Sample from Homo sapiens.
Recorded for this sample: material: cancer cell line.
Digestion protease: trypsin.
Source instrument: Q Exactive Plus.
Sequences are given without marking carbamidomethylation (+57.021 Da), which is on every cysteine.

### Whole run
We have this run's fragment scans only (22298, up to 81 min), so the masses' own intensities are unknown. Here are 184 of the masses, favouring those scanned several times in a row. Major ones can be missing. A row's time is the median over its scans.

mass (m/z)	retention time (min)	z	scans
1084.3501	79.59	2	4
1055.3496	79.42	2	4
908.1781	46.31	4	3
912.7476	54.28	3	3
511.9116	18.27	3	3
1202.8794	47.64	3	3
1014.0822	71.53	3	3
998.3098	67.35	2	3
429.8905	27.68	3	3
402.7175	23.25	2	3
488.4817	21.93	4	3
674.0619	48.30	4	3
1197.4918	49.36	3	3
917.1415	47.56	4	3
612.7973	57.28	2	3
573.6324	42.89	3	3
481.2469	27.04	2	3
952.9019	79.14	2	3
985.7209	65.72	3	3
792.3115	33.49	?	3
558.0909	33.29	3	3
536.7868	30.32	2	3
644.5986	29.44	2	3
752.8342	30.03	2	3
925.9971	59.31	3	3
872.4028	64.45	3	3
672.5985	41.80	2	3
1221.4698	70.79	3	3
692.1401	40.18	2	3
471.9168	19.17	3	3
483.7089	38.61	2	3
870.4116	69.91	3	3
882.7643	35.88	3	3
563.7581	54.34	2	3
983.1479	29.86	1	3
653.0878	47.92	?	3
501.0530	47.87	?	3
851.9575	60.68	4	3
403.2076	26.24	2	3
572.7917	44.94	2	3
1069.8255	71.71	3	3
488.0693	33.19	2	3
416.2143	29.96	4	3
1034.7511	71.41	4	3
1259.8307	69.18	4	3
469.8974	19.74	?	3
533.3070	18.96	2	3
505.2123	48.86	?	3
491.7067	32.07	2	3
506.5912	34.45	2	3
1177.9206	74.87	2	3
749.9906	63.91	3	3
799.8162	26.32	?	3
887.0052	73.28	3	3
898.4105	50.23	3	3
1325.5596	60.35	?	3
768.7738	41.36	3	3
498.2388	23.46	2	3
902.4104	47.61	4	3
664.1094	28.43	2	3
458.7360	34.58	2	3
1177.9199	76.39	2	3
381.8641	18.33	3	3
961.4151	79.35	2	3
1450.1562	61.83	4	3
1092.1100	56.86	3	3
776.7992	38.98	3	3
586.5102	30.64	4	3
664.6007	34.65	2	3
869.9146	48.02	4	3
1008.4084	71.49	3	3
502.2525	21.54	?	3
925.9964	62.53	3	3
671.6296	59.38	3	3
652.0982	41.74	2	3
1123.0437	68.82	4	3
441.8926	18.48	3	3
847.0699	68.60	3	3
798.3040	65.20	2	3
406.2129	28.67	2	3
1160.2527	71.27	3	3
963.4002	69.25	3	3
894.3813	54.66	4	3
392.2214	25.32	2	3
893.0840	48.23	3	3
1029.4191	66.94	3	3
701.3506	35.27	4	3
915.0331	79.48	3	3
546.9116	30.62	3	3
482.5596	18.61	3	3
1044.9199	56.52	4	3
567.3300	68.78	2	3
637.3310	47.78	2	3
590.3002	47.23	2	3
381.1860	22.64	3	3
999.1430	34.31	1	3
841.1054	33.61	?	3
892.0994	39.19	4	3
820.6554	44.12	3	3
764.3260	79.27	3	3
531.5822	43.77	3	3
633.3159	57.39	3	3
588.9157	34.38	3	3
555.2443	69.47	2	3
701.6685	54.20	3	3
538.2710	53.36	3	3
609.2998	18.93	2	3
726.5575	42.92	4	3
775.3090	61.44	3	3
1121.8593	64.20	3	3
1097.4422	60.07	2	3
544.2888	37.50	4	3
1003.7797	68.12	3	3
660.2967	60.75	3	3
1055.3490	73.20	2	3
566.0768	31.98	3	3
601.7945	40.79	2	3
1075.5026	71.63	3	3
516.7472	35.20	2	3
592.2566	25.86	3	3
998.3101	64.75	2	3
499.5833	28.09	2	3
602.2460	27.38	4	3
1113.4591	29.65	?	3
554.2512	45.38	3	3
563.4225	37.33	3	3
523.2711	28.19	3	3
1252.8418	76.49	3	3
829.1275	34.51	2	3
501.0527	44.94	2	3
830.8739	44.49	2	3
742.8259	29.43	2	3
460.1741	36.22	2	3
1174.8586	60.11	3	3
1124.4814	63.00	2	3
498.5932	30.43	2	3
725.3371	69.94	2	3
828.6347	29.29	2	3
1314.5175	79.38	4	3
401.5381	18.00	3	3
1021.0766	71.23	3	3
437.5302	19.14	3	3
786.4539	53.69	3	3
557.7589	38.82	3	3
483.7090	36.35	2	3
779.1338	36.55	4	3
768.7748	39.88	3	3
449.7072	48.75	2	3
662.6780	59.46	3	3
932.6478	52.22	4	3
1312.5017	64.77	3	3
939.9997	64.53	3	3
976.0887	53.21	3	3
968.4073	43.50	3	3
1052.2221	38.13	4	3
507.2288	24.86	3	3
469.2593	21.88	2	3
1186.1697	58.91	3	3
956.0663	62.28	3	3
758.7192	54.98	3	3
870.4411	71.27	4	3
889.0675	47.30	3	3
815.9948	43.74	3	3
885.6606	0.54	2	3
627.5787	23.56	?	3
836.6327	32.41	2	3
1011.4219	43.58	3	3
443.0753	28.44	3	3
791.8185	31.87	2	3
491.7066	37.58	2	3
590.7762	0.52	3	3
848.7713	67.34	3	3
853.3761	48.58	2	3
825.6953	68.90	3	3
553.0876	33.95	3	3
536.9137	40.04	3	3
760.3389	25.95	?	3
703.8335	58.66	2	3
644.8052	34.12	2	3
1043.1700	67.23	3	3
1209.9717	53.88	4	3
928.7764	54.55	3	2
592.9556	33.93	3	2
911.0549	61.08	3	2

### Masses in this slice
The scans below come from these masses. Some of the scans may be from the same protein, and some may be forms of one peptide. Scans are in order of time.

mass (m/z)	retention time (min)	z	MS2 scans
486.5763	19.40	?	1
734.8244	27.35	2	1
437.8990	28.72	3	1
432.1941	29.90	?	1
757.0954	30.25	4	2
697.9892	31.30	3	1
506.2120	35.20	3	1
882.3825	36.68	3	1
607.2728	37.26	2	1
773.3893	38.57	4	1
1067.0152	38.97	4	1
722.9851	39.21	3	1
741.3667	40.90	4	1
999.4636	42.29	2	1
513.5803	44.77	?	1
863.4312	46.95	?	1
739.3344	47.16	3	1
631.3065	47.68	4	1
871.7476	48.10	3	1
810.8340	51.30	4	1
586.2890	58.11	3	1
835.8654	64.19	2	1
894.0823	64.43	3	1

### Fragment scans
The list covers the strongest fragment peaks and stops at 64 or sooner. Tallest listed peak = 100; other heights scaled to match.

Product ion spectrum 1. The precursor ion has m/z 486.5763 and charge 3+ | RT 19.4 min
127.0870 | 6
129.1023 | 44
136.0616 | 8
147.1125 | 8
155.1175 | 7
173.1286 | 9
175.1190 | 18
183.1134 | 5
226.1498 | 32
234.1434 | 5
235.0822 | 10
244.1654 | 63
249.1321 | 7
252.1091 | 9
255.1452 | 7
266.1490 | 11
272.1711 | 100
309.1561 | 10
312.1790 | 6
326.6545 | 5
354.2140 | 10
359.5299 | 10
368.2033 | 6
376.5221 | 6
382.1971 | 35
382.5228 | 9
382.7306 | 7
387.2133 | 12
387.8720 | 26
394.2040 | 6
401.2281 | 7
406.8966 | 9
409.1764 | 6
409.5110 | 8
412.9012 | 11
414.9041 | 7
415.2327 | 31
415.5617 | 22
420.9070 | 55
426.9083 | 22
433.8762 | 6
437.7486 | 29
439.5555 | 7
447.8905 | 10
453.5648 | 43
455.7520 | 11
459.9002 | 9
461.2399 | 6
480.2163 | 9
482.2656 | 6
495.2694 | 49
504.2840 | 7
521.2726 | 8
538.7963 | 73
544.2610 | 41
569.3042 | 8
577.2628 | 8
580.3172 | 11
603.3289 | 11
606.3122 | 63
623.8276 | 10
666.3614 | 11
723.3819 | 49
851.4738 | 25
Peaks accounted for: y1 +K at 147.1125, y2 +P at 244.1654, y5 +STH at 569.3042, y6 +P at 666.3614, y7 +G at 723.3819, y8 +K at 851.4738, y10++ +PQ at 538.7963, y1-H2O at 129.1023, y11-H3PO4++ at 580.3172, y12-H3PO4++ at 623.8276, b2-H2O at 183.1134, b9-NH3++ at 480.2163, a2 at 173.1286, internal PQK at 354.2140
First choice: LST(ph)PQKGPSTHPK
Confidence: moderate
Other contenders: LS(ph)TPQKGPSTHPK (very weak)
These differ only in where the modification sits.
From: Male-specific lethal 1 homolog (MSL1, Q68DK7)

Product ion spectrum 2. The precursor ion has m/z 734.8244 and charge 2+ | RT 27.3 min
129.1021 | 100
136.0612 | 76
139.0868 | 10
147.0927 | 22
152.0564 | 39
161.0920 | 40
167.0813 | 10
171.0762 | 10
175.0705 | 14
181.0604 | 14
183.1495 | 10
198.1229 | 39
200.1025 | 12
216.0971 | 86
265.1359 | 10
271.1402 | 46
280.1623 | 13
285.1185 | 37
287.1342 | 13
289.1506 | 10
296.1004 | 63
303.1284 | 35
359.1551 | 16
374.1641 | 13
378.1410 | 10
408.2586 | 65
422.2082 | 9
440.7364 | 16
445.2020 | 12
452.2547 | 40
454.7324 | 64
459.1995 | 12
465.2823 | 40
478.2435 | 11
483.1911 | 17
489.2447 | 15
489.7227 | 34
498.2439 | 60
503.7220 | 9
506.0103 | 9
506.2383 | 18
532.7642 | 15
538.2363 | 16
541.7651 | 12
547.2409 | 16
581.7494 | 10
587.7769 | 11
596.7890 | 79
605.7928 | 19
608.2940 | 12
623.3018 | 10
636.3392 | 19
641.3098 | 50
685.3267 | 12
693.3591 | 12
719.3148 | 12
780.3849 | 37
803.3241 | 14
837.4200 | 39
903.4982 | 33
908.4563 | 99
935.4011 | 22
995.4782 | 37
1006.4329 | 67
Peaks accounted for: y2 +AA at 161.0920, y3 +Q at 289.1506, b2 +KS(ph) at 296.1004, b4 +PL at 506.2383, b11 at 935.4011, b12 +A at 1006.4329, b12++ at 503.7220, b13++ +S at 547.2409, y3-H2O at 271.1402, y4-NH3 at 359.1551, y5-H2O at 445.2020, b2-H3PO4 at 198.1229, b4-H3PO4 at 408.2586, b5-H3PO4 at 465.2823, b11-H3PO4 at 837.4200, b11-H2O++ at 459.1995, b12-H3PO4 at 908.4563, b12-H3PO4++ at 454.7324, b13-H3PO4++ at 498.2439, b13-H2O++ at 538.2363, b14-H3PO4++ at 541.7651, b14-H2O++ at 581.7494, b15-H3PO4++ at 605.7928, b16-H3PO4++ at 641.3098, a4 at 478.2435, internal SS at 175.0705, internal QA at 200.1025, internal SQ at 216.0971, internal SSQ-H2O at 285.1185, internal SQA at 287.1342, internal SSQ at 303.1284, internal ASSQ at 374.1641, internal S(ph)PL at 378.1410
First choice: KS(ph)PLGGGGGSGASSQAA
Confidence: very strong
From: Male-specific lethal 1 homolog (MSL1, Q68DK7)

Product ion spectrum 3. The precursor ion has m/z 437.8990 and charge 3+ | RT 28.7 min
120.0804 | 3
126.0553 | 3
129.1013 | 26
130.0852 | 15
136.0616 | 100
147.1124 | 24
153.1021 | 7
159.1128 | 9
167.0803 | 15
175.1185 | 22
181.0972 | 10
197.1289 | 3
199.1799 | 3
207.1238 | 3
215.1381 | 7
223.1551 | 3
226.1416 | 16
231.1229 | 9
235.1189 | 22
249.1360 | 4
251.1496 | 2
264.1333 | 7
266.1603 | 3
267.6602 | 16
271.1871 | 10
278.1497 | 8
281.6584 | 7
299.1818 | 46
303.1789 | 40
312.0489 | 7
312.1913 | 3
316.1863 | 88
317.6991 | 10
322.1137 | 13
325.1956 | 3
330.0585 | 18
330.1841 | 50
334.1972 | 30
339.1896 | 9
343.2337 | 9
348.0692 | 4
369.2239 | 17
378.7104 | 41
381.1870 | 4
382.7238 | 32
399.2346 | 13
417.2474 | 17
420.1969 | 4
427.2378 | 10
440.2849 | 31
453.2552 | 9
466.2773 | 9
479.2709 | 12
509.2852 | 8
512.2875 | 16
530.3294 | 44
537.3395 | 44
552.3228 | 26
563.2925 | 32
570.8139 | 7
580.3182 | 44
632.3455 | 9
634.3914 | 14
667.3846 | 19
Peaks accounted for: y1 +K at 147.1124, y3 +PV at 343.2337, y4 +P at 440.2849, y5 +P at 537.3395, y6 +P at 634.3914, y6++ at 317.6991, b3 +RAA at 299.1818, y1-H2O at 129.1013, y1-NH3 at 130.0852, b5-H2O at 479.2709, b6-H3PO4 at 580.3182, b7-H3PO4++ at 339.1896, a3 at 271.1871
First choice: RAAPTT(ph)PPPPVK
Confidence: weak
Other contenders: RAAPT(ph)TPPPPVK (weak)
These differ only in where the modification sits.
From: NCK-interacting protein with SH3 domain (NCKIPSD, Q9NZQ3)

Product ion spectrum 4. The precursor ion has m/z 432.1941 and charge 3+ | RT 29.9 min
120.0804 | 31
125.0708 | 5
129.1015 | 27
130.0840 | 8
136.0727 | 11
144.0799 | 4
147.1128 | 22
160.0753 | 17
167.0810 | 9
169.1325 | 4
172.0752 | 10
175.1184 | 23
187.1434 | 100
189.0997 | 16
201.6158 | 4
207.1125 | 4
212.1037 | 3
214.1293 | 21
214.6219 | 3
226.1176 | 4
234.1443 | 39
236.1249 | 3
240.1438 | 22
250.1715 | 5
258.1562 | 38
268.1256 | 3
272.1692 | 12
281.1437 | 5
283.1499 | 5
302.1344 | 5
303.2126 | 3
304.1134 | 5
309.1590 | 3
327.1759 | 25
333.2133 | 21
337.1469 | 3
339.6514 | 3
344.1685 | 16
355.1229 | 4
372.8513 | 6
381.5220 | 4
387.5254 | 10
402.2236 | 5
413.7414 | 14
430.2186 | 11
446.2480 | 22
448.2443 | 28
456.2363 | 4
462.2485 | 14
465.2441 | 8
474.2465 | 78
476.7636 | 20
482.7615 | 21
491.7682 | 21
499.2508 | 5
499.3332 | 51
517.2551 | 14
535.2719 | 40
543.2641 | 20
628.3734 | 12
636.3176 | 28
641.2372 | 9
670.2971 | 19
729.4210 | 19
Peaks accounted for: y1 +K at 147.1128, y2 +S at 234.1443, y3 +V at 333.2133, y4 +D at 448.2443, y5 +S at 535.2719, y6 +T at 636.3176, b2 +RT at 258.1562, y1-H2O at 129.1015, y1-NH3 at 130.0840, b2-H2O at 240.1438, b3-H3PO4 at 327.1759, b4-H3PO4 at 474.2465, b5-H3PO4++ at 281.1437, internal SDV at 302.1344, internal TSD at 304.1134, imm(F) at 120.0804
First choice: RTS(ph)FSTSDVSK
Confidence: strong
Other contenders: RTSFS(ph)TSDVSK (very weak); RT(ph)SFSTSDVSK (very weak)
These differ only in where the modification sits.
From: Unconventional myosin-IXb (MYO9B, Q13459)

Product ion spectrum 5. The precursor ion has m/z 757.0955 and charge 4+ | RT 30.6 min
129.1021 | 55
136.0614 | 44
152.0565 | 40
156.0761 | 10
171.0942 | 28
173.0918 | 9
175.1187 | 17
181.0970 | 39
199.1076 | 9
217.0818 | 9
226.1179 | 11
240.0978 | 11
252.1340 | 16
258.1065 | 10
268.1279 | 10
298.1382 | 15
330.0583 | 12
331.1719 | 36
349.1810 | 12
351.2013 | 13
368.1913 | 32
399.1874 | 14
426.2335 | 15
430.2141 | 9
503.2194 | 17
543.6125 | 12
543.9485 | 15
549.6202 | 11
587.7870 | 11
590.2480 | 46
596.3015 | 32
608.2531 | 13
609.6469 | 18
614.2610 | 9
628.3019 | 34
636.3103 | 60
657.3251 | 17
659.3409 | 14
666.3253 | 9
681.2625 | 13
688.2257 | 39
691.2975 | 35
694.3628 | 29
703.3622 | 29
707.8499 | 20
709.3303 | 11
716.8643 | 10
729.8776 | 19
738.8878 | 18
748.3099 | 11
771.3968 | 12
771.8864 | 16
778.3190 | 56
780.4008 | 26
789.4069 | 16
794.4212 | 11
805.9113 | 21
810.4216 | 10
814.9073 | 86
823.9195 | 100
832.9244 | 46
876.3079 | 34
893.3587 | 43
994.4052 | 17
Peaks accounted for: y1 +R at 175.1187, y6 at 688.2257, y8 +ST at 876.3079, y13++ at 681.2625, b2 +QE at 258.1065, b13++ at 703.3622, b14++ +A at 738.8878, b15++ +T at 789.4069, b16++ +S at 832.9244, y3-H3PO4 at 331.1719, y5-H3PO4 at 503.2194, y6-H3PO4 at 590.2480, y7-H3PO4 at 691.2975, y8-H3PO4 at 778.3190, y9-H3PO4 at 893.3587, y10-H3PO4 at 994.4052, b2-H2O at 240.0978, b3-H2O at 368.1913, b11-H2O++ at 596.3015, b13-H2O++ at 694.3628, b14-H2O++ at 729.8776, b15-H2O++ at 780.4008, b16-H2O++ at 823.9195, internal AT at 173.0918, internal TP-H2O at 181.0970, internal TP at 199.1076, internal TD at 217.0818, internal PAE at 298.1382, internal PAET at 399.1874, internal EKPA at 426.2335
First choice: QEKPAEKPAETPVATSPTATDSTSGDSS(ph)R
Confidence: weak
Other contenders: QEKPAEKPAETPVATSPTATDSTSGDS(ph)SR (very weak)
These differ only in where the modification sits.
From: UV excision repair protein RAD23 homolog B (RAD23B, P54727)

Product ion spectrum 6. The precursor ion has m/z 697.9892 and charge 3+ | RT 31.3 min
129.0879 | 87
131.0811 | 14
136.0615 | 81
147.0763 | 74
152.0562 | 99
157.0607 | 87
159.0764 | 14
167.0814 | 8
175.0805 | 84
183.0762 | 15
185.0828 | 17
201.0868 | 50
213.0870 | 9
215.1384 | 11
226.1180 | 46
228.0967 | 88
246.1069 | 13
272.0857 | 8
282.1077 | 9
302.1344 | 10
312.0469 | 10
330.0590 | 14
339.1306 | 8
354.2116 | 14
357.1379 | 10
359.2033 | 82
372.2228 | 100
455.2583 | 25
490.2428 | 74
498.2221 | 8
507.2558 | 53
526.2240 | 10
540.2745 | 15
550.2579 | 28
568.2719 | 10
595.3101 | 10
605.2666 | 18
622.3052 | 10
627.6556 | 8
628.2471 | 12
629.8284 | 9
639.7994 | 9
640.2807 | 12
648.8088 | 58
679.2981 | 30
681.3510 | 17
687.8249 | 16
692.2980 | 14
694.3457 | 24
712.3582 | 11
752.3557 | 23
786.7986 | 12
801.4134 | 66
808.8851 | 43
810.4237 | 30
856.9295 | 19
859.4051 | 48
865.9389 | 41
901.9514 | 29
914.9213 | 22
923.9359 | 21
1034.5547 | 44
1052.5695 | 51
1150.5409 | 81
Peaks accounted for: y3 +PQK at 372.2228, y5 +ST(ph) at 640.2807, y10 at 1150.5409, y12++ +SH at 687.8249, y13++ +E at 752.3557, y14++ +L at 808.8851, y15++ +T at 859.4051, y16++ +E at 923.9359, b3 +SSA at 246.1069, y3-H2O at 354.2116, y4-H3PO4 at 455.2583, y10-H3PO4 at 1052.5695, y11-H3PO4++ at 595.3101, y12-NH3++ at 679.2981, y15-H3PO4++ at 810.4237, y16-H2O++ at 914.9213, b2-H2O at 157.0607, b3-H2O at 228.0967, b4-H2O at 357.1379, a2 at 147.0763, internal AET at 302.1344
First choice: SSAETLESHPDIGKST(ph)PQK
Confidence: strong
Other contenders: SSAETLESHPDIGKS(ph)TPQK (very weak)
These differ only in where the modification sits.
From: Histone-lysine N-methyltransferase NSD2 (NSD2, O96028)

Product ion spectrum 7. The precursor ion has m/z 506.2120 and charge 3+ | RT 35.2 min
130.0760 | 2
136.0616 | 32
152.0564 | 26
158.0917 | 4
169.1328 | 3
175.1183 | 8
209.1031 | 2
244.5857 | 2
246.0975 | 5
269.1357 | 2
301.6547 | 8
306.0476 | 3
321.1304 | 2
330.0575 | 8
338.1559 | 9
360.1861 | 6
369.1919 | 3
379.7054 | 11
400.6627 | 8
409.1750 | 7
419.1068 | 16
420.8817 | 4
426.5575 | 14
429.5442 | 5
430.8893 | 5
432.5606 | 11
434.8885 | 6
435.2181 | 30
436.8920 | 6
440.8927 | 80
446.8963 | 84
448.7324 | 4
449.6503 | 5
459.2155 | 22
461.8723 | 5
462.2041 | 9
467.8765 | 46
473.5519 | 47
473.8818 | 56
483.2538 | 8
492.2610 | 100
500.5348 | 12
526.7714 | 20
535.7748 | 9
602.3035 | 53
Peaks accounted for: nothing assigned
First choice: no peptide assigned

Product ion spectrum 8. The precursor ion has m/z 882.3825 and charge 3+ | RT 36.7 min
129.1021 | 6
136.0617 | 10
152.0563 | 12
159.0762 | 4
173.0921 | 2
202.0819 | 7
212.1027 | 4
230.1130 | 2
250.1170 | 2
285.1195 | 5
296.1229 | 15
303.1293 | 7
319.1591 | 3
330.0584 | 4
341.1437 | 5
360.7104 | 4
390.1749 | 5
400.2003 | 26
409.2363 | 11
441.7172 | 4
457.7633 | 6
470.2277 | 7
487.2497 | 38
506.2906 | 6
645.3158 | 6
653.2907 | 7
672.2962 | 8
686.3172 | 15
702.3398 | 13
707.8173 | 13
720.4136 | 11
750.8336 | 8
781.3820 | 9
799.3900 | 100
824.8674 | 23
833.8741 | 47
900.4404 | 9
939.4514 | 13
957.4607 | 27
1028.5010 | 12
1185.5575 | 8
Peaks accounted for: y3 +GDK at 319.1591, y5 +PA at 487.2497, y7 +GT at 645.3158, y8 +G at 702.3398, y9 +P at 799.3900, y9++ at 400.2003, y10 +T at 900.4404, y11 +G at 957.4607, y12 +A at 1028.5010, b2 +SN at 202.0819, b3 +T at 303.1293, y1-H2O at 129.1021, y5-NH3 at 470.2277, y9-H2O at 781.3820, y10-H2O++ at 441.7172, y11-H2O at 939.4514, b3-H2O at 285.1195, internal SA at 159.0762, internal TA at 173.0921, internal PGG at 212.1027, internal AGT at 230.1130, internal PAGD at 341.1437
First choice: SNTFS(ph)PSKAEGDSAGTAGTPGGTPAGDK
Confidence: moderate
Other contenders: SNTFSPSKAEGDS(ph)AGTAGTPGGTPAGDK (very weak); SNTFSPS(ph)KAEGDSAGTAGTPGGTPAGDK (very weak)
These differ only in where the modification sits.
From: SWI/SNF-related matrix-associated actin-dependent regulator of chromatin subfamily D member 2 (SMARCD2, Q92925)

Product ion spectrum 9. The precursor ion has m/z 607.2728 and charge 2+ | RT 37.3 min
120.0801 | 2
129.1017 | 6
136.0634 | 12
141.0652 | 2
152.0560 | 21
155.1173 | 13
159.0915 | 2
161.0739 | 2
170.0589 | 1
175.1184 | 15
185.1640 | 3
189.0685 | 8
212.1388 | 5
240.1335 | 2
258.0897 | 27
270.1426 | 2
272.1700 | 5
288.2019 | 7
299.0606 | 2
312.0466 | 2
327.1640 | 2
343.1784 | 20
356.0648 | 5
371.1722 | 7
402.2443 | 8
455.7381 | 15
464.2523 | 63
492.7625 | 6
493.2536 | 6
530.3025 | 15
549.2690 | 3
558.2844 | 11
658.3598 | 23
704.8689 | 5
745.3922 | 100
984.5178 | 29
Peaks accounted for: y1 +R at 175.1184, y2 +I at 288.2019, y3 +N at 402.2443, y4 +Q at 530.3025, y5 +Q at 658.3598, y6 +S at 745.3922, b2 +MG at 189.0685, b3 +S(ph) at 356.0648, y8-H3PO4++ at 464.2523, y9-H3PO4 at 984.5178, y9-H3PO4++ at 492.7625, b3-H3PO4 at 258.0897, b4-H3PO4 at 371.1722, a2 at 161.0739, precursor-H3PO4++ at 558.2844
First choice: MGS(ph)ISQQNIR
Confidence: very strong
From: PIH1 domain-containing protein 1 (PIH1D1, Q9NWS0)

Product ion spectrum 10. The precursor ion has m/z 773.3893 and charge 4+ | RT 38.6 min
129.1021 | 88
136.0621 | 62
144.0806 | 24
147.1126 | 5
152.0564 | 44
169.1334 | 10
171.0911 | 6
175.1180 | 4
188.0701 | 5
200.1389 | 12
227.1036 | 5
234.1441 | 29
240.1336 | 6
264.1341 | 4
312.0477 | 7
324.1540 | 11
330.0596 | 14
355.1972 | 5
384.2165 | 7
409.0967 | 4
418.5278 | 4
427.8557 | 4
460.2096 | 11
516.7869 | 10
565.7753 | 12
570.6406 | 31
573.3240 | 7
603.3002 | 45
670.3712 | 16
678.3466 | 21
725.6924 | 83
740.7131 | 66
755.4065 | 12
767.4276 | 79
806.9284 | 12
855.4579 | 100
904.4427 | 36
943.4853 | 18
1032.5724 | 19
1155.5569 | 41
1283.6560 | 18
Peaks accounted for: y1 +K at 147.1126, y2 +S at 234.1441, y5 +PIE at 573.3240, y6 +P at 670.3712, y7 +P at 767.4276, y7++ at 384.2165, y10++ +PVS(ph) at 565.7753, y16++ at 904.4427, y16+++ at 603.3002, b6 at 755.4065, b10 at 1155.5569, b11 +K at 1283.6560, y1-H2O at 129.1021, y10-H3PO4 at 1032.5724, y10-H3PO4++ at 516.7869, y15-H3PO4++ at 806.9284, y16-H3PO4++ at 855.4579, b2-NH3 at 240.1336, internal AK at 200.1389, internal PE at 227.1036, internal PPE at 324.1540, internal PEK at 355.1972, internal PPEPEK at 678.3466
First choice: KQQQLEEEAAKPPEPEKPVS(ph)PPPIESK
Confidence: strong
From: Nuclear receptor corepressor 2 (NCOR2, Q9Y618)

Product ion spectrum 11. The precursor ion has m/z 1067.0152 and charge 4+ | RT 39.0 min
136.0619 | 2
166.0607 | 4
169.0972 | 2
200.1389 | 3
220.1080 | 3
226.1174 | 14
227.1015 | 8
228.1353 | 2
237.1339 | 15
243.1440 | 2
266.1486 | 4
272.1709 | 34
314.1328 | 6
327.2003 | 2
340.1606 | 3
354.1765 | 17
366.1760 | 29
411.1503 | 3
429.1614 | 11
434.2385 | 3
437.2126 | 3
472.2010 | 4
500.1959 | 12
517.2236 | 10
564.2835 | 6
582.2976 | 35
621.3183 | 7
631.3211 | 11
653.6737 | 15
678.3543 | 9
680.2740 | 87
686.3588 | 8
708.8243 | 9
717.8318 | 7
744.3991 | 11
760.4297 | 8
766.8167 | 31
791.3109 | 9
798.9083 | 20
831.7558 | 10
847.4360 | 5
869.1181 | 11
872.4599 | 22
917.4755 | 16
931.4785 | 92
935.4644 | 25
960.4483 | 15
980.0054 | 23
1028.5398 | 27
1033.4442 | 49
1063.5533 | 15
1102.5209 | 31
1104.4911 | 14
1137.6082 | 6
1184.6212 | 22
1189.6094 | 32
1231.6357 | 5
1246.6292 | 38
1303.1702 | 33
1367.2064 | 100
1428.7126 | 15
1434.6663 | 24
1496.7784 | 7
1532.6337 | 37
Peaks accounted for: y2 +PR at 272.1709, y6 at 680.2740, y9 +PQQ at 1033.4442, y9++ at 517.2236, y10 +A at 1104.4911, y14 at 1532.6337, y14++ at 766.8167, b2 +VH at 237.1339, b3 +E at 366.1760, b8 at 960.4483, b10 +AA at 1102.5209, b13 +PTK at 1428.7126, b15++ +PA at 798.9083, b16++ +P at 847.4360, b18++ +PA at 931.4785, b18+++ at 621.3183, b19++ +P at 980.0054, b19+++ at 653.6737, b20++ +P at 1028.5398, b23++ +PPQ at 1189.6094, b24++ +N at 1246.6292, b25++ +L at 1303.1702, b25+++ at 869.1181, b26++ +Q at 1367.2064, y6-H3PO4 at 582.2976, y7-NH3 at 791.3109, y9-H3PO4 at 935.4644, y14-H3PO4 at 1434.6663, y14-H3PO4++ at 717.8318, internal AP at 169.0972, internal NL-CO at 200.1389, internal PQ at 226.1174, internal EP at 227.1015, internal NL at 228.1353, internal PAP at 266.1486, internal PES at 314.1328, internal PTK at 327.2003, internal PQN at 340.1606, internal PQQ at 354.1765, internal PESD at 429.1614, internal PAPPA at 434.2385, internal PPQN at 437.2126, internal PESDA at 500.1959, internal PPPPQN at 631.3211, internal PPQNLQ at 678.3543
First choice: VHEPPREDAAPTKPAPPAPPPPQNLQPESDAPQQPGSS(ph)PR
Confidence: moderate
Other contenders: VHEPPREDAAPTKPAPPAPPPPQNLQPESDAPQQPGS(ph)SPR (very weak)
These differ only in where the modification sits.
From: Nuclear receptor corepressor 2 (NCOR2, Q9Y618)

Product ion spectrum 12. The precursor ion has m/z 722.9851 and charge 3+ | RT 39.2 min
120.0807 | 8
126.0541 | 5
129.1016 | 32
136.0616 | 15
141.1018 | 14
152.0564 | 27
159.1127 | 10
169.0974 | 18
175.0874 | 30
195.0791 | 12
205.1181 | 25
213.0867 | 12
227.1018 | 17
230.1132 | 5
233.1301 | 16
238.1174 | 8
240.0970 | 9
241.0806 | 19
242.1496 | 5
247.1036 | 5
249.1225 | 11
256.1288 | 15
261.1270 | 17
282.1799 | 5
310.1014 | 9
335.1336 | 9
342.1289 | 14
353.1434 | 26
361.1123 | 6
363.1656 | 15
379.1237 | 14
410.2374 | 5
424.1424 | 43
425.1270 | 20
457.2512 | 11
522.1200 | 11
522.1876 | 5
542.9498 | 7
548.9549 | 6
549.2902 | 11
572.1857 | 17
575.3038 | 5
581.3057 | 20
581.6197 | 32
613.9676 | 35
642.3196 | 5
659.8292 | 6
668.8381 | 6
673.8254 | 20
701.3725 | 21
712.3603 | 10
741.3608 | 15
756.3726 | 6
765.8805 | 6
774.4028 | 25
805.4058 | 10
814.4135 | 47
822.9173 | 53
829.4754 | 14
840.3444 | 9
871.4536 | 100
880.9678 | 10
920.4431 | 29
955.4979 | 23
Peaks accounted for: y2 +SV at 205.1181, y7 at 701.3725, y8 +K at 829.4754, y14++ at 765.8805, y15++ +P at 814.4135, y16+++ +D at 581.6197, y15-H2O++ at 805.4058, b2-H2O at 240.0970, b2-NH3 at 241.0806, b4-H2O at 522.1200, a2 at 230.1132
First choice: QES(ph)DPEDDDVKKPALQSSV
Confidence: moderate
From: Pinin (PNN, Q9H307), if the peptide is right

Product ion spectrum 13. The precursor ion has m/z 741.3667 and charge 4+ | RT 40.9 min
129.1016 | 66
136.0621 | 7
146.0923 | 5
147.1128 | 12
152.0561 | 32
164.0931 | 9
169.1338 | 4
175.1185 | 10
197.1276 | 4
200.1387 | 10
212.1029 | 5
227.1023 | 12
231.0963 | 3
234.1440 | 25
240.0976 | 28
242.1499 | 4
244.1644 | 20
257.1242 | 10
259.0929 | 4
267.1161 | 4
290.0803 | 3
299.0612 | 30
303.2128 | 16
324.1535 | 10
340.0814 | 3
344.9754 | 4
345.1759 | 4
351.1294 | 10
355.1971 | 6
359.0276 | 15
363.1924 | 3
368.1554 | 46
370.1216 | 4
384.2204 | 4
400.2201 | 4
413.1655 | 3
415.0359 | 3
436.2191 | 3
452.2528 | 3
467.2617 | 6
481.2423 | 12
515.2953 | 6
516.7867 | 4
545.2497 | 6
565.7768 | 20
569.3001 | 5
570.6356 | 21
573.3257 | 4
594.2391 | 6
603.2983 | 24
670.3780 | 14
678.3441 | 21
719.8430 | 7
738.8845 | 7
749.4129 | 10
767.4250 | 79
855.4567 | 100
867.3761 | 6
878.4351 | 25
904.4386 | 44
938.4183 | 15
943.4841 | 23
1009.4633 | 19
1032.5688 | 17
Compared with scan 10, the neutral mass is about 128.09 Da lighter. Shared peaks include scan 10's y2, y5, y6, y7, y7++, y10++, y16++ and y16+++.
Peaks accounted for: y1 +K at 147.1128, y2 +S at 234.1440, y3 +E at 363.1924, y5 +PI at 573.3257, y6 +P at 670.3780, y7 +P at 767.4250, y7++ at 384.2204, y10++ +PVS(ph) at 565.7768, y16++ at 904.4386, y16+++ at 603.2983, b2 +QQ at 257.1242, y1-H2O at 129.1016, y3-H2O at 345.1759, y7-H2O at 749.4129, y10-H3PO4 at 1032.5688, y10-H3PO4++ at 516.7867, y16-H3PO4++ at 855.4567, b2-NH3 at 240.0976, b3-NH3 at 368.1554, b4-NH3 at 481.2423, b7-H2O at 867.3761, b8-H2O at 938.4183, b9-H2O at 1009.4633, internal PV-CO at 169.1338, internal PV at 197.1276, internal AK at 200.1387, internal PE at 227.1023, internal EE-CO at 231.0963, internal QL at 242.1499, internal EE at 259.0929, internal PPE at 324.1535, internal PEK at 355.1971, internal EAAK at 400.2201, internal KPPE at 452.2528, internal PPEPEK at 678.3441
First choice: QQQLEEEAAKPPEPEKPVS(ph)PPPIESK
Confidence: strong
From: Nuclear receptor corepressor 2 (NCOR2, Q9Y618)

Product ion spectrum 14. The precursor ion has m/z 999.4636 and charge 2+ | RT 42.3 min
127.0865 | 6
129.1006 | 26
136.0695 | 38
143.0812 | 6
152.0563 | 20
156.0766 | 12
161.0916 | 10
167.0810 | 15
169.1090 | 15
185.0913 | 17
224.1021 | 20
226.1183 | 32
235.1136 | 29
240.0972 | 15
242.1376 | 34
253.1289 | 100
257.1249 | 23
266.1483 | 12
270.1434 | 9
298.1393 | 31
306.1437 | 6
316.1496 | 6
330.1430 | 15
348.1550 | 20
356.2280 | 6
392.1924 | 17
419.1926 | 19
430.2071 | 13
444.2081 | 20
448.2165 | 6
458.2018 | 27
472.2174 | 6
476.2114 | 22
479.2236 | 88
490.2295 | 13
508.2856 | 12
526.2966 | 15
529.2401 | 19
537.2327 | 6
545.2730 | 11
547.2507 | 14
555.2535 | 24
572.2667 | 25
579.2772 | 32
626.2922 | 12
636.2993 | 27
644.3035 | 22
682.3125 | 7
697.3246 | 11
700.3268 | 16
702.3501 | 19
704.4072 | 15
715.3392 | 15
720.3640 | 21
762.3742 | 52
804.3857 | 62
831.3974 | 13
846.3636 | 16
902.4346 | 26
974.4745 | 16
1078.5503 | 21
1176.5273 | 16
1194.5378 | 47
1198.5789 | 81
Peaks accounted for: y2 +AA at 161.0916, y6 at 579.2772, y7 +G at 636.2993, y9 +PA at 804.3857, b3 +INK at 356.2280, b11 at 1194.5378, y2-H2O at 143.0812, b5-H3PO4 at 526.2966, b9-H2O at 974.4745, b11-H2O at 1176.5273
First choice: INKTS(ph)PVTASDPAGPSYAAA
Confidence: moderate
Other contenders: INKT(ph)SPVTASDPAGPSYAAA (very weak); INKTSPVT(ph)ASDPAGPSYAAA (very weak)
These differ only in where the modification sits.
From: DNA repair protein XRCC1 (XRCC1, P18887)

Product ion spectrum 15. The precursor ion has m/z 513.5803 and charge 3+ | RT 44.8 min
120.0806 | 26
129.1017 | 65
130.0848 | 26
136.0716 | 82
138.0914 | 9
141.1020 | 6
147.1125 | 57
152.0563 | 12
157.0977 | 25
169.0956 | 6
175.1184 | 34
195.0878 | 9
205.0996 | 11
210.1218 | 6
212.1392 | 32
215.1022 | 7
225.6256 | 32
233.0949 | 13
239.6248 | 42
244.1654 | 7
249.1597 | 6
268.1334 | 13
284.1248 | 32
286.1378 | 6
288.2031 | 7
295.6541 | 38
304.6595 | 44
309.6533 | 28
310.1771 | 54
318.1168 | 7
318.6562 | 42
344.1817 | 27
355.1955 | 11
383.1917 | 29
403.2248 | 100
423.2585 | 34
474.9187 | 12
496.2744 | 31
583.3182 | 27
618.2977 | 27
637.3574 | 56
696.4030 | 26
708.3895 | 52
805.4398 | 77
Peaks accounted for: y1 +K at 147.1125, y2 +Y at 310.1771, y3 +L at 423.2585, y5 +DV at 637.3574, y6 +A at 708.3895, y7 +P at 805.4398, y7++ at 403.2248, y1-H2O at 129.1017, y1-NH3 at 130.0848, b5-H3PO4++ at 239.6248, b6-H3PO4++ at 268.1334, b7-H3PO4++ at 318.6562, internal PA-CO at 141.1020, internal PA at 169.0956, internal HG at 195.0878, internal DV at 215.1022, internal PAD at 284.1248, internal ADV at 286.1378, internal PADV at 383.1917, internal PADVL at 496.2744
First choice: GSIT(ph)HGTPADVLYK
Confidence: weak
Other contenders: GS(ph)ITHGTPADVLYK (very weak); GSITHGT(ph)PADVLYK (very weak)
These differ only in where the modification sits.
From: Nuclear receptor corepressor 2 (NCOR2, Q9Y618)

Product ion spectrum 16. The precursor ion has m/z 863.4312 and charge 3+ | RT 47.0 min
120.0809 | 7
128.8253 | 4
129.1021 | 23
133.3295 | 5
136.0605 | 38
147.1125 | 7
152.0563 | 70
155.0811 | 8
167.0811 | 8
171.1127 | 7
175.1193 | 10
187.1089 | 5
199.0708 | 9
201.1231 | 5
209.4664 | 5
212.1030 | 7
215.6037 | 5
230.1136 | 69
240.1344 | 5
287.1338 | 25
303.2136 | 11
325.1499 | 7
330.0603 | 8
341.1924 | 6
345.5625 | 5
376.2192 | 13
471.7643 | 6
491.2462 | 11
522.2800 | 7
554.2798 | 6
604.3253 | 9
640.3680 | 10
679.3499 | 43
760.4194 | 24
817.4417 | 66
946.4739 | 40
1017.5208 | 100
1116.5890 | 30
Peaks accounted for: y1 +K at 147.1125, y4 +ASA at 376.2192, y5 +D at 491.2462, y6 +L at 604.3253, y8 +GV at 760.4194, y9 +G at 817.4417, y11 +AE at 1017.5208, y12 +V at 1116.5890, y1-H2O at 129.1021, y2-NH3 at 201.1231, b2-H3PO4 at 167.0811, b7-H3PO4 at 679.3499, internal VA at 171.1127, internal TQ-H2O at 212.1030, internal TQ at 230.1136, internal APA at 240.1344, internal TQG at 287.1338
First choice: S(ph)PRPTSAPAITQGQVAEGGVLDASAK
Confidence: weak
Other contenders: SPRPTS(ph)APAITQGQVAEGGVLDASAK (very weak); SPRPT(ph)SAPAITQGQVAEGGVLDASAK (very weak)
These differ only in where the modification sits.
From: Protein 4.1 (EPB41, P11171)

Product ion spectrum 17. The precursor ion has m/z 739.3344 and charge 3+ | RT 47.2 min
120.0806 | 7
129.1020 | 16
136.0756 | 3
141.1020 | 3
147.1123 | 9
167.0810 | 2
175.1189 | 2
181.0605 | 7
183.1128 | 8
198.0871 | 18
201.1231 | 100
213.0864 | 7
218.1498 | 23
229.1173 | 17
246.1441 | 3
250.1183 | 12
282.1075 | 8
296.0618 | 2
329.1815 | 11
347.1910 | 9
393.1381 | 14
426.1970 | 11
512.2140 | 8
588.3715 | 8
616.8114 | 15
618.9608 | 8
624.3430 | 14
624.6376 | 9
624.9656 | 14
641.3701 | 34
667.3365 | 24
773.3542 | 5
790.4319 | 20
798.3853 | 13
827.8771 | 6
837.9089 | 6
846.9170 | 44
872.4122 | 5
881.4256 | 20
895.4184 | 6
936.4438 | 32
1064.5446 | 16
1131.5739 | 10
Peaks accounted for: y1 +K at 147.1123, y2 +A at 218.1498, y3 +E at 347.1910, y5 +KI at 588.3715, y7 +SD at 790.4319, y10 +GFH at 1131.5739, y11++ +T at 616.8114, y12++ +T at 667.3365, y14++ +DF at 798.3853, y15++ +P at 846.9170, b2 +DL at 229.1173, y1-H2O at 129.1020, y15-H2O++ at 837.9089, y16-H3PO4++ at 881.4256, b4-H3PO4 at 426.1970, a2 at 201.1231, a3 at 329.1815, internal PD at 213.0864, internal QS(ph) at 296.0618, imm(F) at 120.0806
First choice: DLQS(ph)PDFTTGFHSDKIEAK
Confidence: very strong
From: Inhibitor of Bruton tyrosine kinase (IBTK, Q9P2D0)

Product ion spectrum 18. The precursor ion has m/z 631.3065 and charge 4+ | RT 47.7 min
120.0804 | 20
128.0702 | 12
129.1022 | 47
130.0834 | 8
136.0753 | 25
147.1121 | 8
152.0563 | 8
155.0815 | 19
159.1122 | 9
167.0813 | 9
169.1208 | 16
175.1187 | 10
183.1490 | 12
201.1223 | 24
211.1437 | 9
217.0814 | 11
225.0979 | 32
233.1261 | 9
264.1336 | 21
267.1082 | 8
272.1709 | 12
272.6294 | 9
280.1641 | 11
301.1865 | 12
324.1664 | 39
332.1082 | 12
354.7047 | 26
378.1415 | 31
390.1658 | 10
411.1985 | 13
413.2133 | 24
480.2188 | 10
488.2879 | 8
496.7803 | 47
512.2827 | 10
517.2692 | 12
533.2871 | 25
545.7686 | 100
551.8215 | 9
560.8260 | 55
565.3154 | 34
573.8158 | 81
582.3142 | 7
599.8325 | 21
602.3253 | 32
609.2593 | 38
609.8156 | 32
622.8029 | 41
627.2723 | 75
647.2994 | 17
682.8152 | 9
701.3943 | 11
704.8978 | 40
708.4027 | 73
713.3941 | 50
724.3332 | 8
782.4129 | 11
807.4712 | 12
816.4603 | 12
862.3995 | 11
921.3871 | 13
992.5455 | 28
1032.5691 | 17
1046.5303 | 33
Peaks accounted for: y1 +K at 147.1121, y3 +HE at 413.2133, y4 +V at 512.2827, y6 +PV at 708.4027, y6++ at 354.7047, y7 +V at 807.4712, y10++ +PPQ at 565.3154, b2 +SH at 225.0979, b3 +V at 324.1664, b4 +S at 411.1985, b6 +SE at 627.2723, y1-H2O at 129.1022, y11-H3PO4++ at 599.8325, y13-H3PO4++ at 704.8978, b5-H2O at 480.2188, b6-H2O at 609.2593, internal PIS(ph) at 378.1415, internal EPY at 390.1658, imm(Y) at 136.0753
First choice: SHVSSEPYEPIS(ph)PPQVPVVHEK
Confidence: very strong
From: Nuclear receptor corepressor 1 (NCOR1, O75376)

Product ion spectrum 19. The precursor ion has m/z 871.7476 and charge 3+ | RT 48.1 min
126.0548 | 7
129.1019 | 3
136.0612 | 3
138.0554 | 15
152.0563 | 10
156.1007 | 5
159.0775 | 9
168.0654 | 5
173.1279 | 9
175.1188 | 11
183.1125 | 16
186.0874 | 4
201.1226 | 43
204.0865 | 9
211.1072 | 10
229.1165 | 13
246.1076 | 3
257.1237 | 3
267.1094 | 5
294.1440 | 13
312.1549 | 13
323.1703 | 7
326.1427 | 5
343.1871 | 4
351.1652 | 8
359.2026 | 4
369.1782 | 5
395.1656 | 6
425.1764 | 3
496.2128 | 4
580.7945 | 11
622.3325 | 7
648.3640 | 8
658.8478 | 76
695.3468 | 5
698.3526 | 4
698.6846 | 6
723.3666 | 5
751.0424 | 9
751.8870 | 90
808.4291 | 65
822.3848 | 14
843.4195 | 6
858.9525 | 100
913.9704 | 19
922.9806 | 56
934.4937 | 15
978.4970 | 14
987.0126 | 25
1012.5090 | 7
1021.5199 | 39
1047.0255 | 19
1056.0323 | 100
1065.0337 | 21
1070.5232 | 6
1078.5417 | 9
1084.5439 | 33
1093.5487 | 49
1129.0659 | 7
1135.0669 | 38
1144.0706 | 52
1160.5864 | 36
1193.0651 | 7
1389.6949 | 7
Peaks accounted for: y1 +R at 175.1188, y6 at 648.3640, y9 +GTQ at 934.4937, y11 +PE at 1160.5864, y11++ at 580.7945, y12++ +R at 658.8478, y13++ +W at 751.8870, y14++ +L at 808.4291, y15++ +T at 858.9525, y16++ +Q at 922.9806, y17++ +Q at 987.0126, y21++ at 1193.0651, b2 +EV at 229.1165, y16-H2O++ at 913.9704, y17-NH3++ at 978.4970, y18-H3PO4++ at 1021.5199, y19-H3PO4++ at 1065.0337, y20-H3PO4++ at 1093.5487, y21-H3PO4++ at 1144.0706, b2-H2O at 211.1072, b3-H2O at 312.1549, b4-H2O at 369.1782, a2 at 201.1226, internal TG at 159.0775, internal TGS at 246.1076, internal QQ at 257.1237, internal WR at 343.1871
First choice: EVTGSS(ph)QQTLWRPEGTQSTATLR
Confidence: very strong
From: Transmembrane channel-like protein 6 (TMC6, Q7Z403)

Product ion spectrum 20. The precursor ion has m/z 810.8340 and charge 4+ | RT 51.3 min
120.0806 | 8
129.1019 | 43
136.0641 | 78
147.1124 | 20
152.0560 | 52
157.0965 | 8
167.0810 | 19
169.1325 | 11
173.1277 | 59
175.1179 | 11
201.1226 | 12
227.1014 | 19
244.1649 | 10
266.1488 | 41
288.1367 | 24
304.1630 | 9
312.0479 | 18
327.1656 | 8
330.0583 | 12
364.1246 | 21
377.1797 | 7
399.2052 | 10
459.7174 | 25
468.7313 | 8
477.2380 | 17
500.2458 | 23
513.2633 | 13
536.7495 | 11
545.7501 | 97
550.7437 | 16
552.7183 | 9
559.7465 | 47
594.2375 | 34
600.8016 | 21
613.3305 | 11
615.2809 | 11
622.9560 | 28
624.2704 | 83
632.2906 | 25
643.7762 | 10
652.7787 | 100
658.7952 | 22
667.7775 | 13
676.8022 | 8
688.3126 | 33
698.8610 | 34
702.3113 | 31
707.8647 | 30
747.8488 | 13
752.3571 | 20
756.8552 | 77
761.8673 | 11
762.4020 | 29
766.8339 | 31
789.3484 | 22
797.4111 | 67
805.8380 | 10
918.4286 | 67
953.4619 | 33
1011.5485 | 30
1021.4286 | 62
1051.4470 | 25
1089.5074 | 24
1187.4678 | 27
Peaks accounted for: y1 +K at 147.1124, y3 +HD at 399.2052, y4 +T at 500.2458, y5 +L at 613.3305, y7 +PS at 797.4111, y9 +S(ph)S at 1051.4470, y14++ at 805.8380, b2 +SL at 201.1226, b6 at 615.2809, b7 +S at 702.3113, b8 +S at 789.3484, y1-H2O at 129.1019, y9-H3PO4 at 953.4619, y9-H3PO4++ at 477.2380, y12-H3PO4++ at 658.7952, y14-H3PO4++ at 756.8552, b10-H3PO4 at 1021.4286, b11-H3PO4++ at 559.7465, b12-H3PO4++ at 624.2704, b13-H3PO4++ at 652.7787, b15-H3PO4++ at 766.8339, a2 at 173.1277, internal GV at 157.0965, internal PE at 227.1014, internal PVS(ph) at 364.1246
First choice: SLGYHGSSYS(ph)PEGVEPVS(ph)PVS(ph)SPSLTHDK
Confidence: strong
From: Nuclear receptor corepressor 2 (NCOR2, Q9Y618)

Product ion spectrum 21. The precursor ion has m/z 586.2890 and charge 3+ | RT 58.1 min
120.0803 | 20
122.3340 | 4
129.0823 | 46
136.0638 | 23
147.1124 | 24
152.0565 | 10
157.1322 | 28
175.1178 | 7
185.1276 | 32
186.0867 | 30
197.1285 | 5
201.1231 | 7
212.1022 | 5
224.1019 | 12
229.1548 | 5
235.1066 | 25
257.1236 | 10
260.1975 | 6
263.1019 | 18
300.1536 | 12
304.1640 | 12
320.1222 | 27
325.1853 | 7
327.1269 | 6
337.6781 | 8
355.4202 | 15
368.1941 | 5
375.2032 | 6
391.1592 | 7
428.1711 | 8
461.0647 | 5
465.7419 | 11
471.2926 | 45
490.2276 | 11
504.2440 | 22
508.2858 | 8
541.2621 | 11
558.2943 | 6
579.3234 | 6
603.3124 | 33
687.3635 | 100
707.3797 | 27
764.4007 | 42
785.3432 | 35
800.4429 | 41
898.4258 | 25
Peaks accounted for: y1 +K at 147.1124, y2 +I at 260.1975, y6 at 785.3432, y7 +L at 898.4258, b2 +LA at 185.1276, b3 +D at 300.1536, b5 +FG at 504.2440, b6 +V at 603.3124, y4-H3PO4 at 471.2926, y6-H3PO4 at 687.3635, y7-H3PO4 at 800.4429, a2 at 157.1322, internal GQ at 186.0867, internal DF-CO at 235.1066, internal AGQ at 257.1236, internal DF at 263.1019, internal FGV at 304.1640, internal DFG at 320.1222, internal FGVA at 375.2032, internal ADFG at 391.1592, imm(F) at 120.0803
First choice: LADFGVAGQLTDT(ph)QIK
Confidence: strong
From: Serine/threonine-protein kinase 26 (STK26, Q9P289) (or a close relative)

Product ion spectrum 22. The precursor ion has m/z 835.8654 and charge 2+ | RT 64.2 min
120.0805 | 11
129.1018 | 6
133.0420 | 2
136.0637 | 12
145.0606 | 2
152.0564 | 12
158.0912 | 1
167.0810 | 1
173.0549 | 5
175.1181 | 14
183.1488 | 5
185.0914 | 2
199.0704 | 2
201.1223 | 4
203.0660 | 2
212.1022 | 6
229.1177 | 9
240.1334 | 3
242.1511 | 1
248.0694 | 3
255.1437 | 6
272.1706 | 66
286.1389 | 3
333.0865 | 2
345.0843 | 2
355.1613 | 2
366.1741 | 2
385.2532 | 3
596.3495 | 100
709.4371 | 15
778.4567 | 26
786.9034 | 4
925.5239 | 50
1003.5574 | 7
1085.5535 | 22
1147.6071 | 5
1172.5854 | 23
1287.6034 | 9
Peaks accounted for: y1 +R at 175.1181, y2 +P at 272.1706, y3 +I at 385.2532, y5 +PN at 596.3495, y6 +L at 709.4371, b2 +GD at 173.0549, b3 +L at 286.1389, y1-NH3 at 158.0912, y2-NH3 at 255.1437, y7-H3PO4 at 778.4567, y8-H3PO4 at 925.5239, y9-H3PO4 at 1085.5535, y10-H3PO4 at 1172.5854, y11-H3PO4 at 1287.6034, a2 at 145.0606, internal DL-CO at 201.1223, internal DS at 203.0660, internal PN at 212.1022, internal DL at 229.1177, internal SC at 248.0694, imm(F) at 120.0805, imm(C(cam)) at 133.0420
First choice: GDLDSCFS(ph)LPNIPR
Confidence: very strong
From: DENN domain-containing protein 1C (DENND1C, Q8IV53)

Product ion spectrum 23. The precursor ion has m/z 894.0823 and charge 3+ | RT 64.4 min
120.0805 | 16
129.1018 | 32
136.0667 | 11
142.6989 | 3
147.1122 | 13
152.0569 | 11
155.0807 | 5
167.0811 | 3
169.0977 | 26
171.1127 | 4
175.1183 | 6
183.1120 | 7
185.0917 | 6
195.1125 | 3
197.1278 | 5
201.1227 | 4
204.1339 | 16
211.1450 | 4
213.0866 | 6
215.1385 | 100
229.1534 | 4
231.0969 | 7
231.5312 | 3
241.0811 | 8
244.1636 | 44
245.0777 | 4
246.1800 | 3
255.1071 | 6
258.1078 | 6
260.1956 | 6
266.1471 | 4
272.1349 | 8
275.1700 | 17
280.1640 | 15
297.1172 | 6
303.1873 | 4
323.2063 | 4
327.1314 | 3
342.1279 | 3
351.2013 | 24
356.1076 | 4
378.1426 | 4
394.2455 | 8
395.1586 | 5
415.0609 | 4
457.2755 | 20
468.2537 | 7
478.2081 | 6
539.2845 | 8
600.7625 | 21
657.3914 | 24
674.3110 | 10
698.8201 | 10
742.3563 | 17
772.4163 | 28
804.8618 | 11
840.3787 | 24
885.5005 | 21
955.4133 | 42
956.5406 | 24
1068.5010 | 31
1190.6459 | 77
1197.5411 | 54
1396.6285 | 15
Peaks accounted for: y1 +K at 147.1122, y2 +G at 204.1339, y3 +A at 275.1700, y14++ at 742.3563, b2 +DR at 272.1349, b4 +PV at 468.2537, b5 +A at 539.2845, b8 +GED at 840.3787, b9 +D at 955.4133, b9++ at 478.2081, b10 +L at 1068.5010, b11 +E at 1197.5411, b13 +QA at 1396.6285, b13++ at 698.8201, y1-H2O at 129.1018, y5-H3PO4 at 457.2755, y7-H3PO4 at 657.3914, y8-H3PO4 at 772.4163, y9-H3PO4 at 885.5005, y10-H3PO4 at 956.5406, b2-NH3 at 255.1071, b15-H2O++ at 804.8618, internal VA at 171.1127, internal SI-H2O at 183.1120, internal PV at 197.1278, internal SI at 201.1227, internal TE-H2O at 213.0866, internal TE at 231.0969, internal ED at 245.0777, internal EQ at 258.1078
First choice: DRPVAGEDDLEQATEALDSIS(ph)LAGK
Confidence: strong
Other contenders: DRPVAGEDDLEQATEALDS(ph)ISLAGK (very weak)
These differ only in where the modification sits.
From: WD repeat-containing protein 81 (WDR81, Q562E7)

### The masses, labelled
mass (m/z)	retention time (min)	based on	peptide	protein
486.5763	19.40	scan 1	LST(ph)PQKGPSTHPK (site uncertain)	MSL1
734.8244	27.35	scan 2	KS(ph)PLGGGGGSGASSQAA	MSL1
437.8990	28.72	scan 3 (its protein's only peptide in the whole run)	RAAPTT(ph)PPPPVK (site uncertain)	NCKIPSD (rests on one peptide)
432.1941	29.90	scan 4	RTS(ph)FSTSDVSK (site uncertain)	MYO9B
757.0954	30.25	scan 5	QEKPAEKPAETPVATSPTATDSTSGDSS(ph)R (site uncertain)	RAD23B
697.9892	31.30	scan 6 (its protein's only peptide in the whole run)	SSAETLESHPDIGKST(ph)PQK (site uncertain)	NSD2 (rests on one peptide)
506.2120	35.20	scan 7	unknown	-
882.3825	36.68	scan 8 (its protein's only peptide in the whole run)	SNTFS(ph)PSKAEGDSAGTAGTPGGTPAGDK (site uncertain)	SMARCD2 (rests on one peptide)
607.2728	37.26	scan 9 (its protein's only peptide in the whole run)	MGS(ph)ISQQNIR	PIH1D1 (rests on one peptide)
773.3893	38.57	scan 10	KQQQLEEEAAKPPEPEKPVS(ph)PPPIESK	NCOR2
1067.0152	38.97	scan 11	VHEPPREDAAPTKPAPPAPPPPQNLQPESDAPQQPGSS(ph)PR (site uncertain)	NCOR2
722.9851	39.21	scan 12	QES(ph)DPEDDDVKKPALQSSV (uncertain)	PNN, if the peptide is right
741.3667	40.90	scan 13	QQQLEEEAAKPPEPEKPVS(ph)PPPIESK	NCOR2
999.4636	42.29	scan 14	INKTS(ph)PVTASDPAGPSYAAA (site uncertain)	XRCC1
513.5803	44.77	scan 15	GSIT(ph)HGTPADVLYK (site uncertain)	NCOR2
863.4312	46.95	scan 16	S(ph)PRPTSAPAITQGQVAEGGVLDASAK (site uncertain)	EPB41
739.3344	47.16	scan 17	DLQS(ph)PDFTTGFHSDKIEAK	IBTK
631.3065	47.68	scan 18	SHVSSEPYEPIS(ph)PPQVPVVHEK	NCOR1
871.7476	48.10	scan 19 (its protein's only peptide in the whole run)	EVTGSS(ph)QQTLWRPEGTQSTATLR	TMC6 (rests on one peptide)
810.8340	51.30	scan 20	SLGYHGSSYS(ph)PEGVEPVS(ph)PVS(ph)SPSLTHDK	NCOR2
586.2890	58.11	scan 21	LADFGVAGQLTDT(ph)QIK	STK26 (or a close relative)
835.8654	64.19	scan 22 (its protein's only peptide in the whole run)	GDLDSCFS(ph)LPNIPR	DENND1C (rests on one peptide)
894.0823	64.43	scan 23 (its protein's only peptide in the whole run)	DRPVAGEDDLEQATEALDSIS(ph)LAGK (site uncertain)	WDR81 (rests on one peptide)

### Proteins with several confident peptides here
- Scans 1 and 2: 2 peptides of Male-specific lethal 1 homolog (MSL1, Q68DK7). These scans cover residues 204-220 and 400-412 of its 614 residues.
- Scans 10, 11, 13, 15 and 20: 5 peptides of Nuclear receptor corepressor 2 (NCOR2, Q9Y618). These scans cover residues 196-222, 981-1020, 1227-1240 and 2037-2065 of its 2514 residues.